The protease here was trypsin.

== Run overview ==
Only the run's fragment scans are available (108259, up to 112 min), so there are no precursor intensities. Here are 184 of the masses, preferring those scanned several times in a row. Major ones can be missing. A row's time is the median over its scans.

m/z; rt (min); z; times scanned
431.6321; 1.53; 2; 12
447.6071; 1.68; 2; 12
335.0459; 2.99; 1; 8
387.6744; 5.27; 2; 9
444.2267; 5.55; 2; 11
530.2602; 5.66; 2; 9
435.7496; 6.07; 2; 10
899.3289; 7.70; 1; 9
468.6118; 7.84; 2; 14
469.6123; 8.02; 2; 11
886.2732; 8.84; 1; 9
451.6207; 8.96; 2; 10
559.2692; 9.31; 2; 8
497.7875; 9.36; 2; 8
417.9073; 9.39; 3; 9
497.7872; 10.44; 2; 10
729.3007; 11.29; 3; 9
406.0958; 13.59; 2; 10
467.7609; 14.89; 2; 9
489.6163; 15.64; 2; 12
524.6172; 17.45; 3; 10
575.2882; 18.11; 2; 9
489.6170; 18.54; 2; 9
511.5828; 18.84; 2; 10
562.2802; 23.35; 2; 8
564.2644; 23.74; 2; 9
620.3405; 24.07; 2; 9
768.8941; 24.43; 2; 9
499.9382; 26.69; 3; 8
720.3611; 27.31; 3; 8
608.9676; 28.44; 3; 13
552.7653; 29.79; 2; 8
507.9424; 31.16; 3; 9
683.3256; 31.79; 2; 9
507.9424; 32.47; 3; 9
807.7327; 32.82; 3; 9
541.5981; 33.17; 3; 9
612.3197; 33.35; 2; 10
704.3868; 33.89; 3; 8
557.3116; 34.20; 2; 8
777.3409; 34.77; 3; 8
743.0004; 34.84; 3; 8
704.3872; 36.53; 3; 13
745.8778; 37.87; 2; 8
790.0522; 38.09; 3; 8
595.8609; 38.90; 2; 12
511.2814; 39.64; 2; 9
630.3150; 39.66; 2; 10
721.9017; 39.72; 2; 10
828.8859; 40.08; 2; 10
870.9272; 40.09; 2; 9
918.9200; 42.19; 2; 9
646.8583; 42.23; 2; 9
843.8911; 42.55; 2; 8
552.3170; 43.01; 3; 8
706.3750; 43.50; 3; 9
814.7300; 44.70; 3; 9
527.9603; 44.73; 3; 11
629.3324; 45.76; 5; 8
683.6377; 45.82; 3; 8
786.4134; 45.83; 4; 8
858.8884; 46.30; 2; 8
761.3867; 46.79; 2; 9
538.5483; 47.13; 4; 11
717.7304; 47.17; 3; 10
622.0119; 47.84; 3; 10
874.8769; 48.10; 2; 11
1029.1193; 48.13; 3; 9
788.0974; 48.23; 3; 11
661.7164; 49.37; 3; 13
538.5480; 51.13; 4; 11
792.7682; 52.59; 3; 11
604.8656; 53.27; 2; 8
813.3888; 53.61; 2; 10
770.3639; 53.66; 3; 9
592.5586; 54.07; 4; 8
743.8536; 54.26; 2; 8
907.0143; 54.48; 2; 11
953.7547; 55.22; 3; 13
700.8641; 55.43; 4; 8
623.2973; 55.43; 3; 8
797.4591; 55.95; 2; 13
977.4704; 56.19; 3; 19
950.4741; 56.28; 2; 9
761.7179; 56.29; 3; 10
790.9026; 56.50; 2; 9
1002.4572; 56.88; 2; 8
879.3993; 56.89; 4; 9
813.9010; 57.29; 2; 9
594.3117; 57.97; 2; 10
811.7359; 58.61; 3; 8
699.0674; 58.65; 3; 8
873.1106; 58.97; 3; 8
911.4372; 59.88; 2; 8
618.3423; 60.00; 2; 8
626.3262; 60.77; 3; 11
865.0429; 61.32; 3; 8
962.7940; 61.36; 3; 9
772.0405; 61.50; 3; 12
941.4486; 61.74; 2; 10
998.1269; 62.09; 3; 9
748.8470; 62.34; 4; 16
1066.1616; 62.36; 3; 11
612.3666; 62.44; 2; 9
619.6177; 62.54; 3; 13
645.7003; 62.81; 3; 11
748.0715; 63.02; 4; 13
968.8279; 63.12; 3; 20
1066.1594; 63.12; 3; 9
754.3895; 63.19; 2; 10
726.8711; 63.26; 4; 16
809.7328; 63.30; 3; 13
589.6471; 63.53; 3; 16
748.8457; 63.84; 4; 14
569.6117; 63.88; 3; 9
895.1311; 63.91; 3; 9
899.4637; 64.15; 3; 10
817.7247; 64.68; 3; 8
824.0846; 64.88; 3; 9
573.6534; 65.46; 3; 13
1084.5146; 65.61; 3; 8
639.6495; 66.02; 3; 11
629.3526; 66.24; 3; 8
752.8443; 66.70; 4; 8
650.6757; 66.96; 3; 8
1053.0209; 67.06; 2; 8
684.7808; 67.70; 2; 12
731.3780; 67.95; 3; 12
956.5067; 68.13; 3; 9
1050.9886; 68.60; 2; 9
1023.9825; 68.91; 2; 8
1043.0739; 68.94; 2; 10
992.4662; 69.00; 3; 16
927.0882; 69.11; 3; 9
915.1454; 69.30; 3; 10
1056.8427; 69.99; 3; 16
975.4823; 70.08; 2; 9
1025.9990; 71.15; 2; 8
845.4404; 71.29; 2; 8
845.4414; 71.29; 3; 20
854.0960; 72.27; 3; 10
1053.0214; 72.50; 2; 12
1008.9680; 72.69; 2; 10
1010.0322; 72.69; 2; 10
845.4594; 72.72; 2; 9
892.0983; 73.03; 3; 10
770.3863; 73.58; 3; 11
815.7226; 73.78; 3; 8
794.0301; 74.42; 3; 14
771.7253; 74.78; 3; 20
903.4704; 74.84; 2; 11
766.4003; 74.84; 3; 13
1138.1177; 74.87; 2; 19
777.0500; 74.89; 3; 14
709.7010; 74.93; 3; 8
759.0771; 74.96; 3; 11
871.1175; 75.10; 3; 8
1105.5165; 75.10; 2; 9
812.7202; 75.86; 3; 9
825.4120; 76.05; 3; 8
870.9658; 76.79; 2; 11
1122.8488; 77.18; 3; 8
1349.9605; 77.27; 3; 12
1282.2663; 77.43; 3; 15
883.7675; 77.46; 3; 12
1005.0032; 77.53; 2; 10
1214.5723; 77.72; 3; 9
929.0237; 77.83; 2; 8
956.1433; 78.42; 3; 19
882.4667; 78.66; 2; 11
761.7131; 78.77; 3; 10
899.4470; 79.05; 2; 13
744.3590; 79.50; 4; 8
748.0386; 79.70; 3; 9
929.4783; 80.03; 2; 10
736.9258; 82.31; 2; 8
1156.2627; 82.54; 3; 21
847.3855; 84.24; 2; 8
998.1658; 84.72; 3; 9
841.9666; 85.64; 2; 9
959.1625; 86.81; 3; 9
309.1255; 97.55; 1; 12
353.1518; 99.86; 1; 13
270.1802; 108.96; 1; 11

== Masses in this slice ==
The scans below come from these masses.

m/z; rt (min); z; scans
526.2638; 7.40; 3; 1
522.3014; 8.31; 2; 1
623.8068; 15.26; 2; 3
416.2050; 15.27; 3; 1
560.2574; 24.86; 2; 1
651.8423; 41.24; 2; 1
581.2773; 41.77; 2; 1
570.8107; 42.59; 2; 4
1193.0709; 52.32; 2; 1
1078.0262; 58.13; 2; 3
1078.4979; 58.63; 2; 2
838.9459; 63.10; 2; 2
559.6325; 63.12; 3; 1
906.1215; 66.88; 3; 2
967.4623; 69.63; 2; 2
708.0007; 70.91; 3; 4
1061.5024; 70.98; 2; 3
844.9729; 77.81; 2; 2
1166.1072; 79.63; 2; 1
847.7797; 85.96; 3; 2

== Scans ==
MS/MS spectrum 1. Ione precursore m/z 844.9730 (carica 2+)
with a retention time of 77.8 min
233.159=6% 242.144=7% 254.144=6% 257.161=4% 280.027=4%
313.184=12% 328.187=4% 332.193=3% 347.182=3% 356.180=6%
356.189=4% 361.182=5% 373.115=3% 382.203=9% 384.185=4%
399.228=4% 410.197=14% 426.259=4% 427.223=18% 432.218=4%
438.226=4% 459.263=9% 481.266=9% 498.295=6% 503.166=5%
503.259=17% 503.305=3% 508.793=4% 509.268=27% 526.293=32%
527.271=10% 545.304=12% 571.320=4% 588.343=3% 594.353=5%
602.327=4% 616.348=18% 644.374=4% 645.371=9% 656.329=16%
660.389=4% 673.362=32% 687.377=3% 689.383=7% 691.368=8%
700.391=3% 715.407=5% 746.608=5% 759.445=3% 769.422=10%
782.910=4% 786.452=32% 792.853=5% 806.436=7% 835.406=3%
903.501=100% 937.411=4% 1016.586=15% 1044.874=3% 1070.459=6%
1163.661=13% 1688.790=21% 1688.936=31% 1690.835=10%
Proposed sequence: AVAANVFIPFTVGGGIR
Match probability: 0.90
Lower-ranked matches: none found
Fragment assignments:
233.159=6% [?] 242.144=7% [b3] 254.144=6% [?] 257.161=4% [?] 280.027=4% [?]
313.184=12% [b4] 328.187=4% [?] 332.193=3% [?] 347.182=3% [?] 356.180=6% [?]
356.189=4% [VAAN internal] 361.182=5% [NVF internal] 373.115=3% [?] 382.203=9% [?] 384.185=4% [?]
399.228=4% [?] 410.197=14% [b5-NH3] 426.259=4% [?] 427.223=18% [b5] 432.218=4% [ANVF internal]
438.226=4% [?] 459.263=9% [y5] 481.266=9% [?] 498.295=6% [a6] 503.166=5% [?]
503.259=17% [?] 503.305=3% [?] 508.793=4% [y10 2+] 509.268=27% [b6-NH3] 526.293=32% [b6]
527.271=10% [?] 545.304=12% [?] 571.320=4% [?] 588.343=3% [?] 594.353=5% [?]
602.327=4% [?] 616.348=18% [?] 644.374=4% [?] 645.371=9% [?] 656.329=16% [b7-NH3]
660.389=4% [?] 673.362=32% [b7] 687.377=3% [?] 689.383=7% [?] 691.368=8% [?]
700.391=3% [?] 715.407=5% [y14-H2O 2+] 746.608=5% [?] 759.445=3% [?] 769.422=10% [b8-NH3]
782.910=4% [?] 786.452=32% [b8] 792.853=5% [?] 806.436=7% [y8] 835.406=3% [?]
903.501=100% [y9] 937.411=4% [?] 1016.586=15% [y10] 1044.874=3% [?] 1070.459=6% [?]
1163.661=13% [y11] 1688.790=21% [?] 1688.936=31% [precursor] 1690.835=10% [?]

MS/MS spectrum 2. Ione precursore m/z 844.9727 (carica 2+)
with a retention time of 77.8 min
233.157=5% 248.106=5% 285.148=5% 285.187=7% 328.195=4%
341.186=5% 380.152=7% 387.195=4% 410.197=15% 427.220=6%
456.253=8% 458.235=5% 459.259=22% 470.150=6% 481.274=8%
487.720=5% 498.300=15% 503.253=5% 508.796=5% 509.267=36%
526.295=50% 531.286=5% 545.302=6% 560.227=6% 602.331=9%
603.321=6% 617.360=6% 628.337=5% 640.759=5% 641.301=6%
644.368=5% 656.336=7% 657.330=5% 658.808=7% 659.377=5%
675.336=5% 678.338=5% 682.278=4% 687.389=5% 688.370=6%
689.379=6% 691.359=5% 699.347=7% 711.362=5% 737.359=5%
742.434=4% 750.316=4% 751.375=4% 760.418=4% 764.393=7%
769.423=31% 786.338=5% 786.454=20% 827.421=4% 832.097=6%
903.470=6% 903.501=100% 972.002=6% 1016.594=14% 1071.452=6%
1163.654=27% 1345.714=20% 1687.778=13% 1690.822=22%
Same precursor as scan 1 and at about the same time. Shared peaks include that scan's b6, b8, y5, y9, y10, y10 2+ and y11.
Proposed sequence: AVAANVFIPFTVGGGIR
Match probability: 0.90
Lower-ranked matches: none found
Fragment assignments:
233.157=5% [?] 248.106=5% [?] 285.148=5% [?] 285.187=7% [?] 328.195=4% [y3-NH3]
341.186=5% [?] 380.152=7% [?] 387.195=4% [?] 410.197=15% [b5-NH3] 427.220=6% [?]
456.253=8% [?] 458.235=5% [?] 459.259=22% [y5] 470.150=6% [?] 481.274=8% [?]
487.720=5% [?] 498.300=15% [a6] 503.253=5% [?] 508.796=5% [y10 2+] 509.267=36% [b6-NH3]
526.295=50% [b6] 531.286=5% [?] 545.302=6% [?] 560.227=6% [?] 602.331=9% [?]
603.321=6% [?] 617.360=6% [?] 628.337=5% [?] 640.759=5% [?] 641.301=6% [?]
644.368=5% [?] 656.336=7% [b7-NH3] 657.330=5% [?] 658.808=7% [?] 659.377=5% [y7]
675.336=5% [?] 678.338=5% [?] 682.278=4% [?] 687.389=5% [?] 688.370=6% [?]
689.379=6% [?] 691.359=5% [?] 699.347=7% [?] 711.362=5% [?] 737.359=5% [?]
742.434=4% [?] 750.316=4% [?] 751.375=4% [?] 760.418=4% [?] 764.393=7% [?]
769.423=31% [b8-NH3] 786.338=5% [?] 786.454=20% [b8] 827.421=4% [?] 832.097=6% [?]
903.470=6% [?] 903.501=100% [y9] 972.002=6% [?] 1016.594=14% [y10] 1071.452=6% [?]
1163.654=27% [y11] 1345.714=20% [?] 1687.778=13% [?] 1690.822=22% [?]

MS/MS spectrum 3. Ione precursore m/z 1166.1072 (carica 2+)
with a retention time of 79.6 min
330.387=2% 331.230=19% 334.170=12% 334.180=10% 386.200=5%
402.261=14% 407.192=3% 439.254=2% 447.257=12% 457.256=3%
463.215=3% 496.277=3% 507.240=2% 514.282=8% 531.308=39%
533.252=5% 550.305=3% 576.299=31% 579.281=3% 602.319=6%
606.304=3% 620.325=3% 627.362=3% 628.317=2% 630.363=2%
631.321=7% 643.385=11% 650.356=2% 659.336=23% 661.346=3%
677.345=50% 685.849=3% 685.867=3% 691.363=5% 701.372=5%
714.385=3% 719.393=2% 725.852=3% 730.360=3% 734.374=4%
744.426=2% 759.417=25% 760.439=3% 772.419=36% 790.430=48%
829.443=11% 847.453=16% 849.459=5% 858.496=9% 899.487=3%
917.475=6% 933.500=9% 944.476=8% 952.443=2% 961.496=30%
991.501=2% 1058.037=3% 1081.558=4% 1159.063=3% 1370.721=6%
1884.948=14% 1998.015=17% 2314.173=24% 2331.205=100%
Proposed sequence: AVYIETLGNPNSDVVDIEAIAK
Match probability: 0.50
Lower-ranked matches: AVYIETLGNPNSDVVDIEALAK, 0.50
The sequence fits with Ile and with Leu.
Fragment assignments under the best match:
330.387=2% [?] 331.230=19% [y3] 334.170=12% [?] 334.180=10% [b3] 386.200=5% [TLGN internal]
402.261=14% [y4] 407.192=3% [?] 439.254=2% [?] 447.257=12% [b4] 457.256=3% [?]
463.215=3% [?] 496.277=3% [?] 507.240=2% [YIET internal] 514.282=8% [y5-NH3] 531.308=39% [y5]
533.252=5% [?] 550.305=3% [?] 576.299=31% [b5] 579.281=3% [?] 602.319=6% [?]
606.304=3% [?] 620.325=3% [?] 627.362=3% [y6-NH3] 628.317=2% [y12-H2O 2+] 630.363=2% [?]
631.321=7% [?] 643.385=11% [?] 650.356=2% [?] 659.336=23% [b6-H2O] 661.346=3% [?]
677.345=50% [b6] 685.849=3% [?] 685.867=3% [y13 2+] 691.363=5% [?] 701.372=5% [?]
714.385=3% [?] 719.393=2% [?] 725.852=3% [?] 730.360=3% [?] 734.374=4% [y14-NH3 2+]
744.426=2% [?] 759.417=25% [y7] 760.439=3% [?] 772.419=36% [b7-H2O] 790.430=48% [b7]
829.443=11% [b8-H2O] 847.453=16% [b8] 849.459=5% [?] 858.496=9% [y8] 899.487=3% [?]
917.475=6% [?] 933.500=9% [a9] 944.476=8% [b9-NH3] 952.443=2% [?] 961.496=30% [b9]
991.501=2% [?] 1058.037=3% [?] 1081.558=4% [?] 1159.063=3% [?] 1370.721=6% [y13]
1884.948=14% [y18] 1998.015=17% [y19] 2314.173=24% [?] 2331.205=100% [precursor]

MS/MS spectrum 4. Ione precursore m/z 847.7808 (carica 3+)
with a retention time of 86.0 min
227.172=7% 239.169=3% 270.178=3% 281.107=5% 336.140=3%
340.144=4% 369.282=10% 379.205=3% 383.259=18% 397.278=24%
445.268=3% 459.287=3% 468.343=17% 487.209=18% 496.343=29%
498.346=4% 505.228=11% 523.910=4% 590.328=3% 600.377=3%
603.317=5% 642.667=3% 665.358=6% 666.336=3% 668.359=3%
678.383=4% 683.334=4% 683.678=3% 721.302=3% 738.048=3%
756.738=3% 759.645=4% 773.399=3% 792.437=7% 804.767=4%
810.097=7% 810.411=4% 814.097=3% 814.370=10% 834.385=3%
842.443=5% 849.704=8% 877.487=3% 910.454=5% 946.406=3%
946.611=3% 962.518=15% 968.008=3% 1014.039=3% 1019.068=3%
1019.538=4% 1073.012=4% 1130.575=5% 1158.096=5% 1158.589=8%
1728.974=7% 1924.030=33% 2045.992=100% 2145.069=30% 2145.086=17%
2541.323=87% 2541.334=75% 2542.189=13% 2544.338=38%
Proposed sequence: LLGIVPEANDGHLATLLPMLHTES
Match probability: 0.75
Lower-ranked matches: none found
Fragment assignments:
227.172=7% [b2] 239.169=3% [?] 270.178=3% [GIV internal] 281.107=5% [?] 336.140=3% [y3]
340.144=4% [?] 369.282=10% [a4] 379.205=3% [GHLA internal] 383.259=18% [?] 397.278=24% [b4]
445.268=3% [?] 459.287=3% [?] 468.343=17% [?] 487.209=18% [?] 496.343=29% [b5]
498.346=4% [?] 505.228=11% [?] 523.910=4% [?] 590.328=3% [?] 600.377=3% [?]
603.317=5% [?] 642.667=3% [?] 665.358=6% [b13 2+] 666.336=3% [?] 668.359=3% [?]
678.383=4% [?] 683.334=4% [?] 683.678=3% [?] 721.302=3% [?] 738.048=3% [?]
756.738=3% [?] 759.645=4% [?] 773.399=3% [?] 792.437=7% [?] 804.767=4% [?]
810.097=7% [?] 810.411=4% [?] 814.097=3% [?] 814.370=10% [y7] 834.385=3% [?]
842.443=5% [?] 849.704=8% [?] 877.487=3% [?] 910.454=5% [y17 2+] 946.406=3% [?]
946.611=3% [?] 962.518=15% [?] 968.008=3% [?] 1014.039=3% [?] 1019.068=3% [?]
1019.538=4% [?] 1073.012=4% [?] 1130.575=5% [?] 1158.096=5% [y22 2+] 1158.589=8% [y22 2+ 13C]
1728.974=7% [?] 1924.030=33% [?] 2045.992=100% [y19] 2145.069=30% [y20] 2145.086=17% [?]
2541.323=87% [precursor] 2541.334=75% [?] 2542.189=13% [?] 2544.338=38% [?]

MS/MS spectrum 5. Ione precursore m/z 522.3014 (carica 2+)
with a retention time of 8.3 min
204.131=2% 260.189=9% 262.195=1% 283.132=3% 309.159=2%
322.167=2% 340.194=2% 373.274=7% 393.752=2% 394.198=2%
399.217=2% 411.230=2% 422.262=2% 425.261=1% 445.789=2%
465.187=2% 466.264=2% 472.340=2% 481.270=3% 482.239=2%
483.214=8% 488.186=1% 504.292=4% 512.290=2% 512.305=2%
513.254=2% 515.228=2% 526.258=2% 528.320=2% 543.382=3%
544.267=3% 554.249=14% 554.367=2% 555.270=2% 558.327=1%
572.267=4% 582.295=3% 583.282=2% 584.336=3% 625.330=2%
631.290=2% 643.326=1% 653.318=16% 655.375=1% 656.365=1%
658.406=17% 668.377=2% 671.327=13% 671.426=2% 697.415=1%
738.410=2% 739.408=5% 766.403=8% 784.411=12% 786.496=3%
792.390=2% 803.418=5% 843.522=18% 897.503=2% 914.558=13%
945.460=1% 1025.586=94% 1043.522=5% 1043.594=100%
Proposed sequence: EAGKDAVILK
Match probability: 0.50
Lower-ranked matches: EAGKDAVLLK, 0.50
The sequence fits with Ile and with Leu.
Fragment assignments under the best match:
204.131=2% [?] 260.189=9% [y2] 262.195=1% [?] 283.132=3% [?] 309.159=2% [?]
322.167=2% [?] 340.194=2% [?] 373.274=7% [y3] 393.752=2% [y7 2+] 394.198=2% [?]
399.217=2% [DAVI internal] 411.230=2% [?] 422.262=2% [y8 2+] 425.261=1% [?] 445.789=2% [?]
465.187=2% [?] 466.264=2% [?] 472.340=2% [y4] 481.270=3% [?] 482.239=2% [?]
483.214=8% [b5-H2O] 488.186=1% [?] 504.292=4% [?] 512.290=2% [?] 512.305=2% [?]
513.254=2% [?] 515.228=2% [?] 526.258=2% [?] 528.320=2% [?] 543.382=3% [y5]
544.267=3% [a6] 554.249=14% [b6-H2O] 554.367=2% [?] 555.270=2% [?] 558.327=1% [?]
572.267=4% [b6] 582.295=3% [?] 583.282=2% [?] 584.336=3% [?] 625.330=2% [?]
631.290=2% [?] 643.326=1% [?] 653.318=16% [b7-H2O] 655.375=1% [?] 656.365=1% [?]
658.406=17% [y6] 668.377=2% [?] 671.327=13% [b7] 671.426=2% [?] 697.415=1% [?]
738.410=2% [?] 739.408=5% [?] 766.403=8% [b8-H2O] 784.411=12% [b8] 786.496=3% [y7]
792.390=2% [?] 803.418=5% [?] 843.522=18% [y8] 897.503=2% [b9] 914.558=13% [y9]
945.460=1% [?] 1025.586=94% [?] 1043.522=5% [?] 1043.594=100% [precursor]

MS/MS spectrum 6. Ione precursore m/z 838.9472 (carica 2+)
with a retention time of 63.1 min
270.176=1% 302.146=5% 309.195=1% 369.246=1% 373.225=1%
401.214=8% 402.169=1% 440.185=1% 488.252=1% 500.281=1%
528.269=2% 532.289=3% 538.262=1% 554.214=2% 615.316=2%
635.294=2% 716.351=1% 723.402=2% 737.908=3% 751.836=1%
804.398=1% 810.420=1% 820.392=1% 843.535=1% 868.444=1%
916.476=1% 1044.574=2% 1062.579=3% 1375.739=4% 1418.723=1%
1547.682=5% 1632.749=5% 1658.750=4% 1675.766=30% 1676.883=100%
Proposed sequence: MAVVVDPKDVDTFLK
Match probability: 0.90
Lower-ranked matches: none found
Fragment assignments:
270.176=1% [?] 302.146=5% [?] 309.195=1% [?] 369.246=1% [?] 373.225=1% [a4]
401.214=8% [b4] 402.169=1% [?] 440.185=1% [?] 488.252=1% [?] 500.281=1% [b5]
528.269=2% [?] 532.289=3% [?] 538.262=1% [?] 554.214=2% [?] 615.316=2% [b6]
635.294=2% [?] 716.351=1% [?] 723.402=2% [?] 737.908=3% [y13 2+] 751.836=1% [?]
804.398=1% [?] 810.420=1% [?] 820.392=1% [?] 843.535=1% [?] 868.444=1% [?]
916.476=1% [?] 1044.574=2% [y9-H2O] 1062.579=3% [y9] 1375.739=4% [y12] 1418.723=1% [?]
1547.682=5% [?] 1632.749=5% [?] 1658.750=4% [?] 1675.766=30% [?] 1676.883=100% [precursor]

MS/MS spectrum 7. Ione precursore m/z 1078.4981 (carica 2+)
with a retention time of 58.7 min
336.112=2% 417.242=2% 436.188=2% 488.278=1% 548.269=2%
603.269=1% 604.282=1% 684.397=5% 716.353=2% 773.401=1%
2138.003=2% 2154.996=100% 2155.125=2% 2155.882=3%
Proposed sequence: GYDVISVDNYGN[+0.9840]SSPVALER
Match probability: 0.25
Lower-ranked matches: GYDVISVDN[+0.9840]YGNSSPVALER, 0.25
The site of the modification is ambiguous.
Fragment assignments under the best match:
336.112=2% [?] 417.242=2% [y3] 436.188=2% [?] 488.278=1% [y4] 548.269=2% [b5]
603.269=1% [?] 604.282=1% [?] 684.397=5% [y6] 716.353=2% [b7-H2O] 773.401=1% [?]
2138.003=2% [?] 2154.996=100% [?] 2155.125=2% [?] 2155.882=3% [?]

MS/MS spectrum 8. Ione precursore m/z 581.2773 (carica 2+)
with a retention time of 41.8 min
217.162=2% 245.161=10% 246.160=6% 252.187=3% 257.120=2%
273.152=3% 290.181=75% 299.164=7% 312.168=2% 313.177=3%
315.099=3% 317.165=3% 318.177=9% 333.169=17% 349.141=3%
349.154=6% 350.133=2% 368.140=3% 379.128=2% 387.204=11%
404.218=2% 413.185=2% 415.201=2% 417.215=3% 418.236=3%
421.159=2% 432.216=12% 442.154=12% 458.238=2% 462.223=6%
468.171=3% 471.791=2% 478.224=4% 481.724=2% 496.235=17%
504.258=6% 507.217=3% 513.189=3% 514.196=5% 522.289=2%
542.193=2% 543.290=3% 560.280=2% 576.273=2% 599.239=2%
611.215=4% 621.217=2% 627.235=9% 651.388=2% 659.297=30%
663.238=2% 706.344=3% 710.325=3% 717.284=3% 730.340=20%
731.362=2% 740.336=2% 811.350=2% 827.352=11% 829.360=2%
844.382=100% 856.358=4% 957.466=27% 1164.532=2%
Proposed sequence: [+57.0215]-FLNAYYDAK
Match probability: 0.85
Lower-ranked matches: none found
Fragment assignments:
217.162=2% [?] 245.161=10% [?] 246.160=6% [?] 252.187=3% [?] 257.120=2% [?]
273.152=3% [?] 290.181=75% [a2] 299.164=7% [?] 312.168=2% [?] 313.177=3% [?]
315.099=3% [?] 317.165=3% [?] 318.177=9% [b2] 333.169=17% [y3] 349.141=3% [?]
349.154=6% [?] 350.133=2% [YDA internal] 368.140=3% [?] 379.128=2% [?] 387.204=11% [?]
404.218=2% [a3] 413.185=2% [?] 415.201=2% [b3-NH3] 417.215=3% [?] 418.236=3% [?]
421.159=2% [?] 432.216=12% [b3] 442.154=12% [YYD internal] 458.238=2% [?] 462.223=6% [?]
468.171=3% [?] 471.791=2% [?] 478.224=4% [y4-H2O] 481.724=2% [?] 496.235=17% [y4]
504.258=6% [?] 507.217=3% [?] 513.189=3% [AYYD internal] 514.196=5% [?] 522.289=2% [?]
542.193=2% [?] 543.290=3% [?] 560.280=2% [?] 576.273=2% [?] 599.239=2% [?]
611.215=4% [?] 621.217=2% [?] 627.235=9% [?] 651.388=2% [?] 659.297=30% [y5]
663.238=2% [?] 706.344=3% [?] 710.325=3% [?] 717.284=3% [?] 730.340=20% [y6]
731.362=2% [?] 740.336=2% [?] 811.350=2% [?] 827.352=11% [y7-NH3] 829.360=2% [?]
844.382=100% [y7] 856.358=4% [?] 957.466=27% [y8] 1164.532=2% [?]

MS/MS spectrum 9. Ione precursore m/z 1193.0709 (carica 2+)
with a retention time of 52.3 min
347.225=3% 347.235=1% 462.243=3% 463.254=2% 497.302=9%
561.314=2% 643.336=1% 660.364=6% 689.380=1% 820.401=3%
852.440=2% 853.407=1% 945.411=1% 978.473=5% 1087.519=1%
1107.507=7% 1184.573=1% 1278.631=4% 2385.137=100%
Proposed sequence: NVGLLYC[+57.0215]SAEPNSQYQVDTVK
Match probability: 0.90
Lower-ranked matches: none found
Fragment assignments:
347.225=3% [y3] 347.235=1% [?] 462.243=3% [y4] 463.254=2% [?] 497.302=9% [b5]
561.314=2% [y5] 643.336=1% [b6-NH3] 660.364=6% [b6] 689.380=1% [y6] 820.401=3% [b7]
852.440=2% [y7] 853.407=1% [?] 945.411=1% [?] 978.473=5% [b9] 1087.519=1% [?]
1107.507=7% [b10] 1184.573=1% [precursor-NH3 2+] 1278.631=4% [y11] 2385.137=100% [precursor]

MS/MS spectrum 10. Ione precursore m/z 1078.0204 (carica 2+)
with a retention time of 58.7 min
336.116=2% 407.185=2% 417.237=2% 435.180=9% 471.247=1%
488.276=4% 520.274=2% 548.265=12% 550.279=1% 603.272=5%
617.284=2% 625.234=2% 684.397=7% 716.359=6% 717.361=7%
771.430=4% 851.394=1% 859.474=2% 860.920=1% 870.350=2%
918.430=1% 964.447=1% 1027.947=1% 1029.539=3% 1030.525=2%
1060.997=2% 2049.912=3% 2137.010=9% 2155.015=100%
Proposed sequence: GYDVISVDNYGNSSPVALER
Match probability: 0.90
Lower-ranked matches: none found
Fragment assignments:
336.116=2% [b3] 407.185=2% [?] 417.237=2% [y3] 435.180=9% [b4] 471.247=1% [y4-NH3]
488.276=4% [y4] 520.274=2% [a5] 548.265=12% [b5] 550.279=1% [?] 603.272=5% [?]
617.284=2% [b6-H2O] 625.234=2% [?] 684.397=7% [y6] 716.359=6% [b7-H2O] 717.361=7% [?]
771.430=4% [y7] 851.394=1% [?] 859.474=2% [?] 860.920=1% [y16 2+] 870.350=2% [?]
918.430=1% [?] 964.447=1% [?] 1027.947=1% [?] 1029.539=3% [?] 1030.525=2% [?]
1060.997=2% [?] 2049.912=3% [?] 2137.010=9% [?] 2155.015=100% [precursor]

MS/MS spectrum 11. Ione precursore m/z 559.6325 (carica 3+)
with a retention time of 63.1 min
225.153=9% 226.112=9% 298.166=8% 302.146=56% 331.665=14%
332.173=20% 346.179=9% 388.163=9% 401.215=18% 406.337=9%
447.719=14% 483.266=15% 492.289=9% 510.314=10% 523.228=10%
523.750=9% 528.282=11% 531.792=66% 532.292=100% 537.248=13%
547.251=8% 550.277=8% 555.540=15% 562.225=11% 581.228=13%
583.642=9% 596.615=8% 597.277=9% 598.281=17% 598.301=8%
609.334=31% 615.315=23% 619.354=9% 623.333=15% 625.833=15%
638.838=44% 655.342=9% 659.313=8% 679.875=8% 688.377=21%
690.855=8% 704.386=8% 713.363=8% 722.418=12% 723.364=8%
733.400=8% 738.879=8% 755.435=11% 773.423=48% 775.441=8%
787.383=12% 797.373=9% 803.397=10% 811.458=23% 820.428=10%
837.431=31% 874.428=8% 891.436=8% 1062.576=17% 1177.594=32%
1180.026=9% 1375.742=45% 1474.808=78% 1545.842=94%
The same neutral mass as scan 6, at another charge and at about the same time. The peaks in common include scan 6's b4, b6, y9 and y12.
Proposed sequence: MAVVVDPKDVDTFLK
Match probability: 0.99
Lower-ranked matches: none found
Fragment assignments:
225.153=9% [?] 226.112=9% [?] 298.166=8% [?] 302.146=56% [?] 331.665=14% [?]
332.173=20% [?] 346.179=9% [?] 388.163=9% [?] 401.215=18% [b4] 406.337=9% [?]
447.719=14% [?] 483.266=15% [y8 2+] 492.289=9% [?] 510.314=10% [?] 523.228=10% [?]
523.750=9% [?] 528.282=11% [?] 531.792=66% [y9 2+] 532.292=100% [?] 537.248=13% [?]
547.251=8% [?] 550.277=8% [?] 555.540=15% [?] 562.225=11% [?] 581.228=13% [?]
583.642=9% [?] 596.615=8% [?] 597.277=9% [?] 598.281=17% [?] 598.301=8% [?]
609.334=31% [?] 615.315=23% [b6] 619.354=9% [?] 623.333=15% [y5] 625.833=15% [?]
638.838=44% [y11 2+] 655.342=9% [?] 659.313=8% [?] 679.875=8% [?] 688.377=21% [y12 2+]
690.855=8% [?] 704.386=8% [y6-H2O] 713.363=8% [?] 722.418=12% [?] 723.364=8% [?]
733.400=8% [?] 738.879=8% [?] 755.435=11% [?] 773.423=48% [y14 2+] 775.441=8% [?]
787.383=12% [?] 797.373=9% [?] 803.397=10% [?] 811.458=23% [?] 820.428=10% [?]
837.431=31% [y7] 874.428=8% [?] 891.436=8% [?] 1062.576=17% [y9] 1177.594=32% [y10]
1180.026=9% [?] 1375.742=45% [y12] 1474.808=78% [y13] 1545.842=94% [y14]

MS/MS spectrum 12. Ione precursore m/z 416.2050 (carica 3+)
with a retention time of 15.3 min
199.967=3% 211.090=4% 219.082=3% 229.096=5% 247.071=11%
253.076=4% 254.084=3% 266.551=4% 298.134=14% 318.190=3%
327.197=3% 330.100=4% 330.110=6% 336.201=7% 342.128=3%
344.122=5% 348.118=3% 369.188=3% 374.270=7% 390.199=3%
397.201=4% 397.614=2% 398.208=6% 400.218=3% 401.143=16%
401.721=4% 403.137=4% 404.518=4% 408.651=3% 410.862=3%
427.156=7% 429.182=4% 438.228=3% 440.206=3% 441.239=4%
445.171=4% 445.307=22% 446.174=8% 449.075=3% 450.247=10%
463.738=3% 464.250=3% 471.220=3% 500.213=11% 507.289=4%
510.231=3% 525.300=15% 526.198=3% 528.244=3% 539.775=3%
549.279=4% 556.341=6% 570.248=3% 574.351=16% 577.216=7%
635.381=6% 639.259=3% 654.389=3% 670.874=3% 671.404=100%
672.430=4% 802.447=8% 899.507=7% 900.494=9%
Proposed sequence: MDTPMPEAVKK
Match probability: 0.99
Lower-ranked matches: none found
Fragment assignments:
199.967=3% [?] 211.090=4% [?] 219.082=3% [a2] 229.096=5% [PM internal] 247.071=11% [b2]
253.076=4% [?] 254.084=3% [?] 266.551=4% [?] 298.134=14% [PEA internal] 318.190=3% [?]
327.197=3% [y6-H2O 2+] 330.100=4% [?] 330.110=6% [b3-H2O] 336.201=7% [y6 2+] 342.128=3% [?]
344.122=5% [?] 348.118=3% [b3] 369.188=3% [?] 374.270=7% [y3] 390.199=3% [?]
397.201=4% [PEAV internal] 397.614=2% [?] 398.208=6% [?] 400.218=3% [?] 401.143=16% [?]
401.721=4% [y7 2+] 403.137=4% [?] 404.518=4% [?] 408.651=3% [?] 410.862=3% [?]
427.156=7% [b4-H2O] 429.182=4% [?] 438.228=3% [?] 440.206=3% [?] 441.239=4% [y8-H2O 2+]
445.171=4% [b4] 445.307=22% [y4] 446.174=8% [?] 449.075=3% [?] 450.247=10% [y8 2+]
463.738=3% [?] 464.250=3% [?] 471.220=3% [?] 500.213=11% [?] 507.289=4% [?]
510.231=3% [?] 525.300=15% [PEAVK internal] 526.198=3% [?] 528.244=3% [?] 539.775=3% [?]
549.279=4% [y10-H2O 2+] 556.341=6% [y5-H2O] 570.248=3% [?] 574.351=16% [y5] 577.216=7% [?]
635.381=6% [?] 639.259=3% [?] 654.389=3% [y6-NH3] 670.874=3% [?] 671.404=100% [y6]
672.430=4% [?] 802.447=8% [y7] 899.507=7% [y8] 900.494=9% [?]

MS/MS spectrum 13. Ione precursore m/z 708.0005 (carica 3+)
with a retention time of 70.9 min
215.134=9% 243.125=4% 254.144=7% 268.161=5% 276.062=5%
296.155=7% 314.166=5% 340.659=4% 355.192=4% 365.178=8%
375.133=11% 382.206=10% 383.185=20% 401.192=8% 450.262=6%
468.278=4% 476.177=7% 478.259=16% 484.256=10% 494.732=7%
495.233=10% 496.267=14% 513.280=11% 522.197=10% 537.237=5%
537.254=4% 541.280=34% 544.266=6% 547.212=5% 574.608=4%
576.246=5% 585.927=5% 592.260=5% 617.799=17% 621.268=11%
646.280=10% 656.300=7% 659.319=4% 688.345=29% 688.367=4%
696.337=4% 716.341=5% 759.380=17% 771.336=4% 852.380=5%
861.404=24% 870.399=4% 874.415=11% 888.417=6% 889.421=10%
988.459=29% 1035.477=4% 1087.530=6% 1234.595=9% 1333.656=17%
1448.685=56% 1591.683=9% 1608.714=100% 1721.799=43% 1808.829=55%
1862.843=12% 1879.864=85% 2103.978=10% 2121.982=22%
Proposed sequence: ELASLC[+57.0215]DVFVNDAFGTAHR
Match probability: 0.99
Lower-ranked matches: none found
Fragment assignments:
215.134=9% [?] 243.125=4% [?] 254.144=7% [?] 268.161=5% [?] 276.062=5% [C[+57.0215]D internal]
296.155=7% [b3-H2O] 314.166=5% [b3] 340.659=4% [?] 355.192=4% [?] 365.178=8% [?]
375.133=11% [C[+57.0215]DV internal] 382.206=10% [?] 383.185=20% [b4-H2O] 401.192=8% [?] 450.262=6% [?]
468.278=4% [?] 476.177=7% [SLC[+57.0215]D internal] 478.259=16% [?] 484.256=10% [y4] 494.732=7% [y9 2+]
495.233=10% [?] 496.267=14% [b5-H2O] 513.280=11% [?] 522.197=10% [C[+57.0215]DVF internal] 537.237=5% [?]
537.254=4% [?] 541.280=34% [y5] 544.266=6% [y10 2+] 547.212=5% [?] 574.608=4% [?]
576.246=5% [?] 585.927=5% [?] 592.260=5% [?] 617.799=17% [y11 2+] 621.268=11% [?]
646.280=10% [?] 656.300=7% [b6-H2O] 659.319=4% [?] 688.345=29% [y6] 688.367=4% [?]
696.337=4% [?] 716.341=5% [y13-NH3 2+] 759.380=17% [y7] 771.336=4% [b7-H2O] 852.380=5% [?]
861.404=24% [y15 2+] 870.399=4% [b8-H2O] 874.415=11% [y8] 888.417=6% [b8] 889.421=10% [?]
988.459=29% [y9] 1035.477=4% [b9] 1087.530=6% [y10] 1234.595=9% [y11] 1333.656=17% [y12]
1448.685=56% [y13] 1591.683=9% [y14-NH3] 1608.714=100% [y14] 1721.799=43% [y15] 1808.829=55% [y16]
1862.843=12% [y17-NH3] 1879.864=85% [y17] 2103.978=10% [?] 2121.982=22% [precursor]

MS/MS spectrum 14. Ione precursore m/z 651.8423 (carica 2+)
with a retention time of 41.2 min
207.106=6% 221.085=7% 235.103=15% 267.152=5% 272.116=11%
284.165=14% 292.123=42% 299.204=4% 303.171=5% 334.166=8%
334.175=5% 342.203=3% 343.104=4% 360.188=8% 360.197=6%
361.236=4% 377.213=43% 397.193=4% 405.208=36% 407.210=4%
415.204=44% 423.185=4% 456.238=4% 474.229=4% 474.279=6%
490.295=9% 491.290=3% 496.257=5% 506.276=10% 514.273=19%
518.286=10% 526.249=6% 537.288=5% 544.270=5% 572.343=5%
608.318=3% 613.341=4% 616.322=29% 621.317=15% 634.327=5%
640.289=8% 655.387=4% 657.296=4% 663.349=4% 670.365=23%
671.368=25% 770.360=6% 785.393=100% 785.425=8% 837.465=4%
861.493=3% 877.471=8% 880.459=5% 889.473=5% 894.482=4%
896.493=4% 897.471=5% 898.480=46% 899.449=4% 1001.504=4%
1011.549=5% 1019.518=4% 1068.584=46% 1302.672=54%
Proposed sequence: AYGLIDGVVMHK
Match probability: 0.99
Lower-ranked matches: none found
Fragment assignments:
207.106=6% [?] 221.085=7% [?] 235.103=15% [b2] 267.152=5% [?] 272.116=11% [?]
284.165=14% [y2] 292.123=42% [b3] 299.204=4% [?] 303.171=5% [?] 334.166=8% [?]
334.175=5% [YGL internal] 342.203=3% [?] 343.104=4% [?] 360.188=8% [?] 360.197=6% [?]
361.236=4% [?] 377.213=43% [a4] 397.193=4% [?] 405.208=36% [b4] 407.210=4% [?]
415.204=44% [y3] 423.185=4% [?] 456.238=4% [?] 474.229=4% [?] 474.279=6% [?]
490.295=9% [a5] 491.290=3% [?] 496.257=5% [?] 506.276=10% [y9 2+] 514.273=19% [y4]
518.286=10% [b5] 526.249=6% [?] 537.288=5% [?] 544.270=5% [?] 572.343=5% [?]
608.318=3% [?] 613.341=4% [y5] 616.322=29% [y11 2+] 621.317=15% [?] 634.327=5% [?]
640.289=8% [?] 655.387=4% [?] 657.296=4% [?] 663.349=4% [?] 670.365=23% [y6]
671.368=25% [?] 770.360=6% [?] 785.393=100% [y7] 785.425=8% [?] 837.465=4% [?]
861.493=3% [?] 877.471=8% [?] 880.459=5% [y8-H2O] 889.473=5% [?] 894.482=4% [?]
896.493=4% [?] 897.471=5% [?] 898.480=46% [y8] 899.449=4% [?] 1001.504=4% [b10-H2O]
1011.549=5% [y9] 1019.518=4% [b10] 1068.584=46% [y10] 1302.672=54% [precursor]

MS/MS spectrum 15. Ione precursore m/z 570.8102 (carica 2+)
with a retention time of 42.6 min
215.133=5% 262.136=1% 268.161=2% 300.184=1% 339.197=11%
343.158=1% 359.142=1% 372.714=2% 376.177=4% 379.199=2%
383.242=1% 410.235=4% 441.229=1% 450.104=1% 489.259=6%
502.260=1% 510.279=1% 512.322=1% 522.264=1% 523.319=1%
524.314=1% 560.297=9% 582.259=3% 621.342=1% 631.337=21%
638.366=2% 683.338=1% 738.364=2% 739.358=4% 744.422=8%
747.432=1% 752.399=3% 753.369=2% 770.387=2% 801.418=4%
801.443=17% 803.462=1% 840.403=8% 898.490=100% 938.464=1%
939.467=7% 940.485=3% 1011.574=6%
Proposed sequence: ELPGIAALDNK
Match probability: 0.99
Lower-ranked matches: none found
Fragment assignments:
215.133=5% [a2] 262.136=1% [?] 268.161=2% [LPG internal] 300.184=1% [?] 339.197=11% [PGIA internal]
343.158=1% [LDN internal] 359.142=1% [?] 372.714=2% [y7 2+] 376.177=4% [y3] 379.199=2% [b4-H2O]
383.242=1% [?] 410.235=4% [PGIAA internal] 441.229=1% [y9-NH3 2+] 450.104=1% [?] 489.259=6% [y4]
502.260=1% [?] 510.279=1% [b5] 512.322=1% [?] 522.264=1% [?] 523.319=1% [PGIAAL internal]
524.314=1% [?] 560.297=9% [y5] 582.259=3% [?] 621.342=1% [?] 631.337=21% [y6]
638.366=2% [?] 683.338=1% [?] 738.364=2% [?] 739.358=4% [?] 744.422=8% [y7]
747.432=1% [b8-H2O] 752.399=3% [?] 753.369=2% [?] 770.387=2% [?] 801.418=4% [?]
801.443=17% [y8] 803.462=1% [?] 840.403=8% [?] 898.490=100% [y9] 938.464=1% [?]
939.467=7% [?] 940.485=3% [?] 1011.574=6% [y10]

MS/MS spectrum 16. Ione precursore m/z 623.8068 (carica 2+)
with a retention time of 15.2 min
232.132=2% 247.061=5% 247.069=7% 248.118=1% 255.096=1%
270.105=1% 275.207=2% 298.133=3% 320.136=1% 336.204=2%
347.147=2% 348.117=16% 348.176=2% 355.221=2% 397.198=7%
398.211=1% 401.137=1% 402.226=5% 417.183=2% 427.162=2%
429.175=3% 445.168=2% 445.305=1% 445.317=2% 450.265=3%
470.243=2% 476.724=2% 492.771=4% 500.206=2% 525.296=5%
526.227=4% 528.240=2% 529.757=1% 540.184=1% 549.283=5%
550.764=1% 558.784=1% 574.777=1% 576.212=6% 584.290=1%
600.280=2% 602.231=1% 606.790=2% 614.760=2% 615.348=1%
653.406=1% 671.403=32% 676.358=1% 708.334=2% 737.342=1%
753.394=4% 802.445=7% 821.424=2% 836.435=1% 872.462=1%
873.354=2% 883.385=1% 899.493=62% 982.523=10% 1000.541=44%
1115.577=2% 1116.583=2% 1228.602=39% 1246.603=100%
The same neutral mass as scan 12, in a different charge state and at about the same time. Recurring here: scan 12's b2, b3, b4, y4, y6, y6 2+, y7 and y8.
Proposed sequence: MDTPMPEAVKK
Match probability: 0.99
Lower-ranked matches: none found
Fragment assignments:
232.132=2% [?] 247.061=5% [?] 247.069=7% [b2] 248.118=1% [?] 255.096=1% [?]
270.105=1% [?] 275.207=2% [y2] 298.133=3% [?] 320.136=1% [?] 336.204=2% [y6 2+]
347.147=2% [?] 348.117=16% [b3] 348.176=2% [?] 355.221=2% [?] 397.198=7% [?]
398.211=1% [?] 401.137=1% [?] 402.226=5% [?] 417.183=2% [?] 427.162=2% [b4-H2O]
429.175=3% [MPEA internal] 445.168=2% [b4] 445.305=1% [?] 445.317=2% [y4] 450.265=3% [?]
470.243=2% [?] 476.724=2% [?] 492.771=4% [?] 500.206=2% [?] 525.296=5% [PEAVK internal]
526.227=4% [PMPEA internal] 528.240=2% [?] 529.757=1% [?] 540.184=1% [?] 549.283=5% [y10-H2O 2+]
550.764=1% [b10 2+] 558.784=1% [?] 574.777=1% [?] 576.212=6% [b5] 584.290=1% [?]
600.280=2% [?] 602.231=1% [?] 606.790=2% [?] 614.760=2% [?] 615.348=1% [?]
653.406=1% [y6-H2O] 671.403=32% [y6] 676.358=1% [?] 708.334=2% [?] 737.342=1% [?]
753.394=4% [?] 802.445=7% [y7] 821.424=2% [?] 836.435=1% [?] 872.462=1% [?]
873.354=2% [b8] 883.385=1% [?] 899.493=62% [y8] 982.523=10% [y9-H2O] 1000.541=44% [y9]
1115.577=2% [y10] 1116.583=2% [y10 13C] 1228.602=39% [?] 1246.603=100% [precursor]

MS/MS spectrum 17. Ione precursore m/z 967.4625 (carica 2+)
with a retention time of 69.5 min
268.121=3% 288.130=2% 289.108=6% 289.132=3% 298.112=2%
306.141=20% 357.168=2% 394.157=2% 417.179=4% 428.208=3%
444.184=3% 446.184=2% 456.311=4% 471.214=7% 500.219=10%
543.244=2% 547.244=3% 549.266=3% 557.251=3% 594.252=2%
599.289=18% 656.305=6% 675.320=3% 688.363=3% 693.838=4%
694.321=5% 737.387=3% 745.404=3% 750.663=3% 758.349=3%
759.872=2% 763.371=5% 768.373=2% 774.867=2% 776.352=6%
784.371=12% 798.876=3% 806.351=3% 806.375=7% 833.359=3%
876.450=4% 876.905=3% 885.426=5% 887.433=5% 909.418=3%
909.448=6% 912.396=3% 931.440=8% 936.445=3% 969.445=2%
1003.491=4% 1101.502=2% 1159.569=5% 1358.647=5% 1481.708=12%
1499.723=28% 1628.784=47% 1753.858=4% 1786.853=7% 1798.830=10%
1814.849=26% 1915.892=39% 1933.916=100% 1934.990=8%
Proposed sequence: AGHYAVGQFNINNLEWT
Match probability: 0.99
Lower-ranked matches: none found
Fragment assignments:
268.121=3% [?] 288.130=2% [y2-H2O] 289.108=6% [?] 289.132=3% [?] 298.112=2% [?]
306.141=20% [y2] 357.168=2% [?] 394.157=2% [?] 417.179=4% [y3-H2O] 428.208=3% [?]
444.184=3% [?] 446.184=2% [?] 456.311=4% [?] 471.214=7% [NNLE internal] 500.219=10% [b5]
543.244=2% [?] 547.244=3% [?] 549.266=3% [?] 557.251=3% [?] 594.252=2% [?]
599.289=18% [b6] 656.305=6% [b7] 675.320=3% [?] 688.363=3% [?] 693.838=4% [b13 2+]
694.321=5% [?] 737.387=3% [?] 745.404=3% [?] 750.663=3% [?] 758.349=3% [y6-H2O]
759.872=2% [?] 763.371=5% [?] 768.373=2% [?] 774.867=2% [?] 776.352=6% [y6]
784.371=12% [b8] 798.876=3% [?] 806.351=3% [?] 806.375=7% [b15-NH3 2+] 833.359=3% [?]
876.450=4% [?] 876.905=3% [?] 885.426=5% [?] 887.433=5% [?] 909.418=3% [?]
909.448=6% [?] 912.396=3% [?] 931.440=8% [b9] 936.445=3% [?] 969.445=2% [?]
1003.491=4% [y8] 1101.502=2% [?] 1159.569=5% [?] 1358.647=5% [?] 1481.708=12% [b14-H2O]
1499.723=28% [b14] 1628.784=47% [b15] 1753.858=4% [?] 1786.853=7% [a16] 1798.830=10% [?]
1814.849=26% [b16] 1915.892=39% [?] 1933.916=100% [precursor] 1934.990=8% [?]

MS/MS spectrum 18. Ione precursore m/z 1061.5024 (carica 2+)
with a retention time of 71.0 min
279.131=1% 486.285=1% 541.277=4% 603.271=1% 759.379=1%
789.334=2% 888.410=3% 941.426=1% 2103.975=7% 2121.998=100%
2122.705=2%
The same neutral mass as scan 13, at another charge and at about the same time. Shared peaks include scan 13's b8, y5 and y7.
Proposed sequence: ELASLC[+57.0215]DVFVNDAFGTAHR
Match probability: 0.60
Lower-ranked matches: none found
Fragment assignments:
279.131=1% [?] 486.285=1% [?] 541.277=4% [y5] 603.271=1% [?] 759.379=1% [y7]
789.334=2% [b7] 888.410=3% [b8] 941.426=1% [?] 2103.975=7% [?] 2121.998=100% [precursor]
2122.705=2% [?]

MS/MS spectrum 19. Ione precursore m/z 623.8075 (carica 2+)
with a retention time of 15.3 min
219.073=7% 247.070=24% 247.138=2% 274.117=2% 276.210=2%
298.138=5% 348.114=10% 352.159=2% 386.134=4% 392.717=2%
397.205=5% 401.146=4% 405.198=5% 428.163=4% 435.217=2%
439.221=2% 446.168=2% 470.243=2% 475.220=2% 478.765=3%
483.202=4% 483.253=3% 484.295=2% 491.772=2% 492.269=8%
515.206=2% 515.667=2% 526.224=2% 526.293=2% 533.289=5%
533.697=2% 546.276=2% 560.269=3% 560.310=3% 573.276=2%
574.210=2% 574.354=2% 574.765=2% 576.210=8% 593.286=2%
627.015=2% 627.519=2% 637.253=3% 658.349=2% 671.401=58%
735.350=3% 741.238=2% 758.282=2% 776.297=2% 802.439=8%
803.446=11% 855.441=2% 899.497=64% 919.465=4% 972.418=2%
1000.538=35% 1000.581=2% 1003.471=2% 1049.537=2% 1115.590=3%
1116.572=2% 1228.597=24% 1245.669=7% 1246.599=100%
The same precursor as scan 16 and at about the same time. The peaks in common include that scan's b2, b3, b5, y6, y7, y8, y9 and y10.
Proposed sequence: MDTPMPEAVKK
Match probability: 0.99
Lower-ranked matches: none found
Fragment assignments:
219.073=7% [?] 247.070=24% [b2] 247.138=2% [?] 274.117=2% [?] 276.210=2% [?]
298.138=5% [PEA internal] 348.114=10% [b3] 352.159=2% [?] 386.134=4% [?] 392.717=2% [y7-H2O 2+]
397.205=5% [PEAV internal] 401.146=4% [?] 405.198=5% [?] 428.163=4% [?] 435.217=2% [?]
439.221=2% [?] 446.168=2% [?] 470.243=2% [?] 475.220=2% [?] 478.765=3% [?]
483.202=4% [?] 483.253=3% [?] 484.295=2% [?] 491.772=2% [y9-H2O 2+] 492.269=8% [y9-NH3 2+]
515.206=2% [?] 515.667=2% [?] 526.224=2% [?] 526.293=2% [?] 533.289=5% [?]
533.697=2% [?] 546.276=2% [?] 560.269=3% [?] 560.310=3% [?] 573.276=2% [?]
574.210=2% [?] 574.354=2% [y5] 574.765=2% [?] 576.210=8% [b5] 593.286=2% [?]
627.015=2% [?] 627.519=2% [?] 637.253=3% [?] 658.349=2% [?] 671.401=58% [y6]
735.350=3% [?] 741.238=2% [?] 758.282=2% [?] 776.297=2% [?] 802.439=8% [y7]
803.446=11% [?] 855.441=2% [?] 899.497=64% [y8] 919.465=4% [?] 972.418=2% [b9]
1000.538=35% [y9] 1000.581=2% [?] 1003.471=2% [?] 1049.537=2% [?] 1115.590=3% [y10]
1116.572=2% [?] 1228.597=24% [?] 1245.669=7% [?] 1246.599=100% [precursor]

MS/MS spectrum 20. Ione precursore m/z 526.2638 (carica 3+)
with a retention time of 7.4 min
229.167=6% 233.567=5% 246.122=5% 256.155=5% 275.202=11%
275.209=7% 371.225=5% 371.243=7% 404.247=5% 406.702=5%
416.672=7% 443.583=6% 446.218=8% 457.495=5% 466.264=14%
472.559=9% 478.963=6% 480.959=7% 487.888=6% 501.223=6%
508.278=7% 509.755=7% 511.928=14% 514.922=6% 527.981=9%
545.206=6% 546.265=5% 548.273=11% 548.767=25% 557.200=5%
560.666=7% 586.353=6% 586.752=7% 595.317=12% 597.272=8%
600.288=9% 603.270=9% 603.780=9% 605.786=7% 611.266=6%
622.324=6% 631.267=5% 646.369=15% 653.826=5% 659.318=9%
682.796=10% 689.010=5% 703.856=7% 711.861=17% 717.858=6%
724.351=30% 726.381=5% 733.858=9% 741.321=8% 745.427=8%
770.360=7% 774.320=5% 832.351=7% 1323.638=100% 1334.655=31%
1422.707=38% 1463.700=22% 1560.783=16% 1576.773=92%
Proposed sequence: LEKDGEC[+57.0215]VLEEKK
Match probability: 0.99
Lower-ranked matches: none found
Fragment assignments:
229.167=6% [?] 233.567=5% [?] 246.122=5% [?] 256.155=5% [?] 275.202=11% [?]
275.209=7% [y2] 371.225=5% [b3] 371.243=7% [?] 404.247=5% [y3] 406.702=5% [?]
416.672=7% [b7 2+] 443.583=6% [?] 446.218=8% [?] 457.495=5% [?] 466.264=14% [?]
472.559=9% [?] 478.963=6% [?] 480.959=7% [?] 487.888=6% [?] 501.223=6% [?]
508.278=7% [?] 509.755=7% [?] 511.928=14% [?] 514.922=6% [?] 527.981=9% [?]
545.206=6% [?] 546.265=5% [y9 2+] 548.273=11% [?] 548.767=25% [?] 557.200=5% [?]
560.666=7% [?] 586.353=6% [?] 586.752=7% [?] 595.317=12% [?] 597.272=8% [?]
600.288=9% [?] 603.270=9% [?] 603.780=9% [y10 2+] 605.786=7% [?] 611.266=6% [?]
622.324=6% [?] 631.267=5% [?] 646.369=15% [y5] 653.826=5% [?] 659.318=9% [y11-NH3 2+]
682.796=10% [?] 689.010=5% [?] 703.856=7% [?] 711.861=17% [?] 717.858=6% [?]
724.351=30% [?] 726.381=5% [?] 733.858=9% [?] 741.321=8% [?] 745.427=8% [y6]
770.360=7% [?] 774.320=5% [?] 832.351=7% [b7] 1323.638=100% [?] 1334.655=31% [y11]
1422.707=38% [?] 1463.700=22% [y12] 1560.783=16% [?] 1576.773=92% [precursor]

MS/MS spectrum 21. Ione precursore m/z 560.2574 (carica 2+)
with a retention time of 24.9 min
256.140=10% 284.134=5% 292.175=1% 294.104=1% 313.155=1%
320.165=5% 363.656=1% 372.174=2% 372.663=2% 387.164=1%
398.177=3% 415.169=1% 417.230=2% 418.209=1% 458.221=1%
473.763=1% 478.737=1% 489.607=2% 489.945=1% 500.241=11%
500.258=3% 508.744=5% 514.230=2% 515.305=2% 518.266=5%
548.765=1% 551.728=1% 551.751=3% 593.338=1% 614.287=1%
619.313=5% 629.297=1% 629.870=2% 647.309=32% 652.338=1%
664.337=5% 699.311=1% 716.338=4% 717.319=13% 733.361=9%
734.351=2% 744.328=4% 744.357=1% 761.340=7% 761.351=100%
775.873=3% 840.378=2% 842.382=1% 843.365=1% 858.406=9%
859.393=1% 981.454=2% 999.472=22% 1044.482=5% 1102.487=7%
Proposed sequence: RYPTENPWG
Match probability: 0.99
Lower-ranked matches: none found
Fragment assignments:
256.140=10% [?] 284.134=5% [?] 292.175=1% [a2] 294.104=1% [?] 313.155=1% [?]
320.165=5% [b2] 363.656=1% [?] 372.174=2% [b6-H2O 2+] 372.663=2% [b6-NH3 2+] 387.164=1% [?]
398.177=3% [NPW internal] 415.169=1% [?] 417.230=2% [?] 418.209=1% [?] 458.221=1% [?]
473.763=1% [?] 478.737=1% [?] 489.607=2% [?] 489.945=1% [?] 500.241=11% [?]
500.258=3% [b4-H2O] 508.744=5% [?] 514.230=2% [b8-NH3 2+] 515.305=2% [?] 518.266=5% [b4]
548.765=1% [?] 551.728=1% [?] 551.751=3% [precursor-NH3 2+] 593.338=1% [?] 614.287=1% [?]
619.313=5% [a5] 629.297=1% [b5-H2O] 629.870=2% [?] 647.309=32% [b5] 652.338=1% [?]
664.337=5% [?] 699.311=1% [?] 716.338=4% [?] 717.319=13% [?] 733.361=9% [a6]
734.351=2% [?] 744.328=4% [b6-NH3] 744.357=1% [?] 761.340=7% [?] 761.351=100% [b6]
775.873=3% [?] 840.378=2% [b7-H2O] 842.382=1% [?] 843.365=1% [?] 858.406=9% [b7]
859.393=1% [?] 981.454=2% [?] 999.472=22% [?] 1044.482=5% [b8] 1102.487=7% [?]

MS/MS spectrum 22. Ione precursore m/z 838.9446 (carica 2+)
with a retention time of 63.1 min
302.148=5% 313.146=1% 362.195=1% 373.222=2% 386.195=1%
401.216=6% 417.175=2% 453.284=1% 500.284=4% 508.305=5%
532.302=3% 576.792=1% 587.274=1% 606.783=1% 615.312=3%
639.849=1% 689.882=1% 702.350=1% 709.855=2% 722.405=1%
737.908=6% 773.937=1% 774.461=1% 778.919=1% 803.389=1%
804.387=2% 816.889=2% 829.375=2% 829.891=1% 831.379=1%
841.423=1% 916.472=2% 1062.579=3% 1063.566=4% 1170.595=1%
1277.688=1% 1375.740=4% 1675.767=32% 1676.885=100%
The same neutral mass as scan 11, in a different charge state and at about the same time. Recurring here: scan 11's b4, b6, y9 and y12.
Proposed sequence: MAVVVDPKDVDTFLK
Match probability: 0.98
Lower-ranked matches: none found
Fragment assignments:
302.148=5% [b3] 313.146=1% [?] 362.195=1% [?] 373.222=2% [a4] 386.195=1% [?]
401.216=6% [b4] 417.175=2% [?] 453.284=1% [?] 500.284=4% [b5] 508.305=5% [y4]
532.302=3% [?] 576.792=1% [b11-NH3 2+] 587.274=1% [?] 606.783=1% [?] 615.312=3% [b6]
639.849=1% [?] 689.882=1% [?] 702.350=1% [?] 709.855=2% [?] 722.405=1% [y6]
737.908=6% [y13 2+] 773.937=1% [?] 774.461=1% [?] 778.919=1% [?] 803.389=1% [?]
804.387=2% [?] 816.889=2% [?] 829.375=2% [?] 829.891=1% [?] 831.379=1% [?]
841.423=1% [?] 916.472=2% [?] 1062.579=3% [y9] 1063.566=4% [?] 1170.595=1% [?]
1277.688=1% [?] 1375.740=4% [y12] 1675.767=32% [?] 1676.885=100% [precursor]

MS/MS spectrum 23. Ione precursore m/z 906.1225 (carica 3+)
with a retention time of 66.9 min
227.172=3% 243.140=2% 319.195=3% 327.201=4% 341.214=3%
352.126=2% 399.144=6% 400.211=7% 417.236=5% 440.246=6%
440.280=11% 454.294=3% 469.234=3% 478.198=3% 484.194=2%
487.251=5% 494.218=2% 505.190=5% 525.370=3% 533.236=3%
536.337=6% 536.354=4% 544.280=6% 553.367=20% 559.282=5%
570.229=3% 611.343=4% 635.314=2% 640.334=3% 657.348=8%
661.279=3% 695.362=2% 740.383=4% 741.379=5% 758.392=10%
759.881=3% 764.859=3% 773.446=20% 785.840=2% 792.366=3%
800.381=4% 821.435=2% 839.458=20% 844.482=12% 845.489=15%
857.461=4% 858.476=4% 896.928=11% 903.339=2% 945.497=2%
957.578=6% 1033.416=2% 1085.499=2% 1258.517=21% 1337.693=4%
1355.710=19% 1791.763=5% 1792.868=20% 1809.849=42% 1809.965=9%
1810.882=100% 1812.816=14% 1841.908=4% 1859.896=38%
Proposed sequence: NTAISGITVPEDYPDGELAGGQVITAK
Match probability: 0.90
Lower-ranked matches: none found
Fragment assignments:
227.172=3% [?] 243.140=2% [?] 319.195=3% [y3] 327.201=4% [?] 341.214=3% [QVI internal]
352.126=2% [?] 399.144=6% [?] 400.211=7% [b4] 417.236=5% [?] 440.246=6% [?]
440.280=11% [?] 454.294=3% [?] 469.234=3% [b5-H2O] 478.198=3% [?] 484.194=2% [?]
487.251=5% [b5] 494.218=2% [?] 505.190=5% [PEDY internal] 525.370=3% [?] 533.236=3% [?]
536.337=6% [?] 536.354=4% [?] 544.280=6% [b6] 553.367=20% [?] 559.282=5% [?]
570.229=3% [?] 611.343=4% [?] 635.314=2% [?] 640.334=3% [b7-NH3] 657.348=8% [b7]
661.279=3% [?] 695.362=2% [?] 740.383=4% [b8-H2O] 741.379=5% [b8-NH3] 758.392=10% [b8]
759.881=3% [y15 2+] 764.859=3% [?] 773.446=20% [y8] 785.840=2% [?] 792.366=3% [?]
800.381=4% [?] 821.435=2% [?] 839.458=20% [b9-H2O] 844.482=12% [y9] 845.489=15% [?]
857.461=4% [b9] 858.476=4% [?] 896.928=11% [?] 903.339=2% [?] 945.497=2% [?]
957.578=6% [y10] 1033.416=2% [?] 1085.499=2% [?] 1258.517=21% [?] 1337.693=4% [y14-H2O]
1355.710=19% [y14] 1791.763=5% [?] 1792.868=20% [?] 1809.849=42% [?] 1809.965=9% [?]
1810.882=100% [?] 1812.816=14% [?] 1841.908=4% [y18-H2O] 1859.896=38% [y18]

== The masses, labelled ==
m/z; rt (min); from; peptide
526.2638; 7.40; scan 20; LEKDGEC[+57.0215]VLEEKK
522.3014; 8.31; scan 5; EAGKDAVILK (I or L uncertain)
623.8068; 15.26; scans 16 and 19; MDTPMPEAVKK
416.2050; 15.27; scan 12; MDTPMPEAVKK
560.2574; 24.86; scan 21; RYPTENPWG
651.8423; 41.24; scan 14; AYGLIDGVVMHK
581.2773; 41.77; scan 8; [+57.0215]-FLNAYYDAK
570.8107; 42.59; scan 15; ELPGIAALDNK
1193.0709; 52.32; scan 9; NVGLLYC[+57.0215]SAEPNSQYQVDTVK
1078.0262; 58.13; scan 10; GYDVISVDNYGNSSPVALER
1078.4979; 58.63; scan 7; GYDVISVDNYGN[+0.9840]SSPVALER (only a guess)
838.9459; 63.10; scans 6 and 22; MAVVVDPKDVDTFLK
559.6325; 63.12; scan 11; MAVVVDPKDVDTFLK
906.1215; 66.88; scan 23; NTAISGITVPEDYPDGELAGGQVITAK
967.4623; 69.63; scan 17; AGHYAVGQFNINNLEWT
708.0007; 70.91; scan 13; ELASLC[+57.0215]DVFVNDAFGTAHR
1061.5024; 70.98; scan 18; ELASLC[+57.0215]DVFVNDAFGTAHR (uncertain)
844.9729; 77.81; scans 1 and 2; AVAANVFIPFTVGGGIR
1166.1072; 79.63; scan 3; AVYIETLGNPNSDVVDIEAIAK (I or L uncertain)
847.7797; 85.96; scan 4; LLGIVPEANDGHLATLLPMLHTES (uncertain)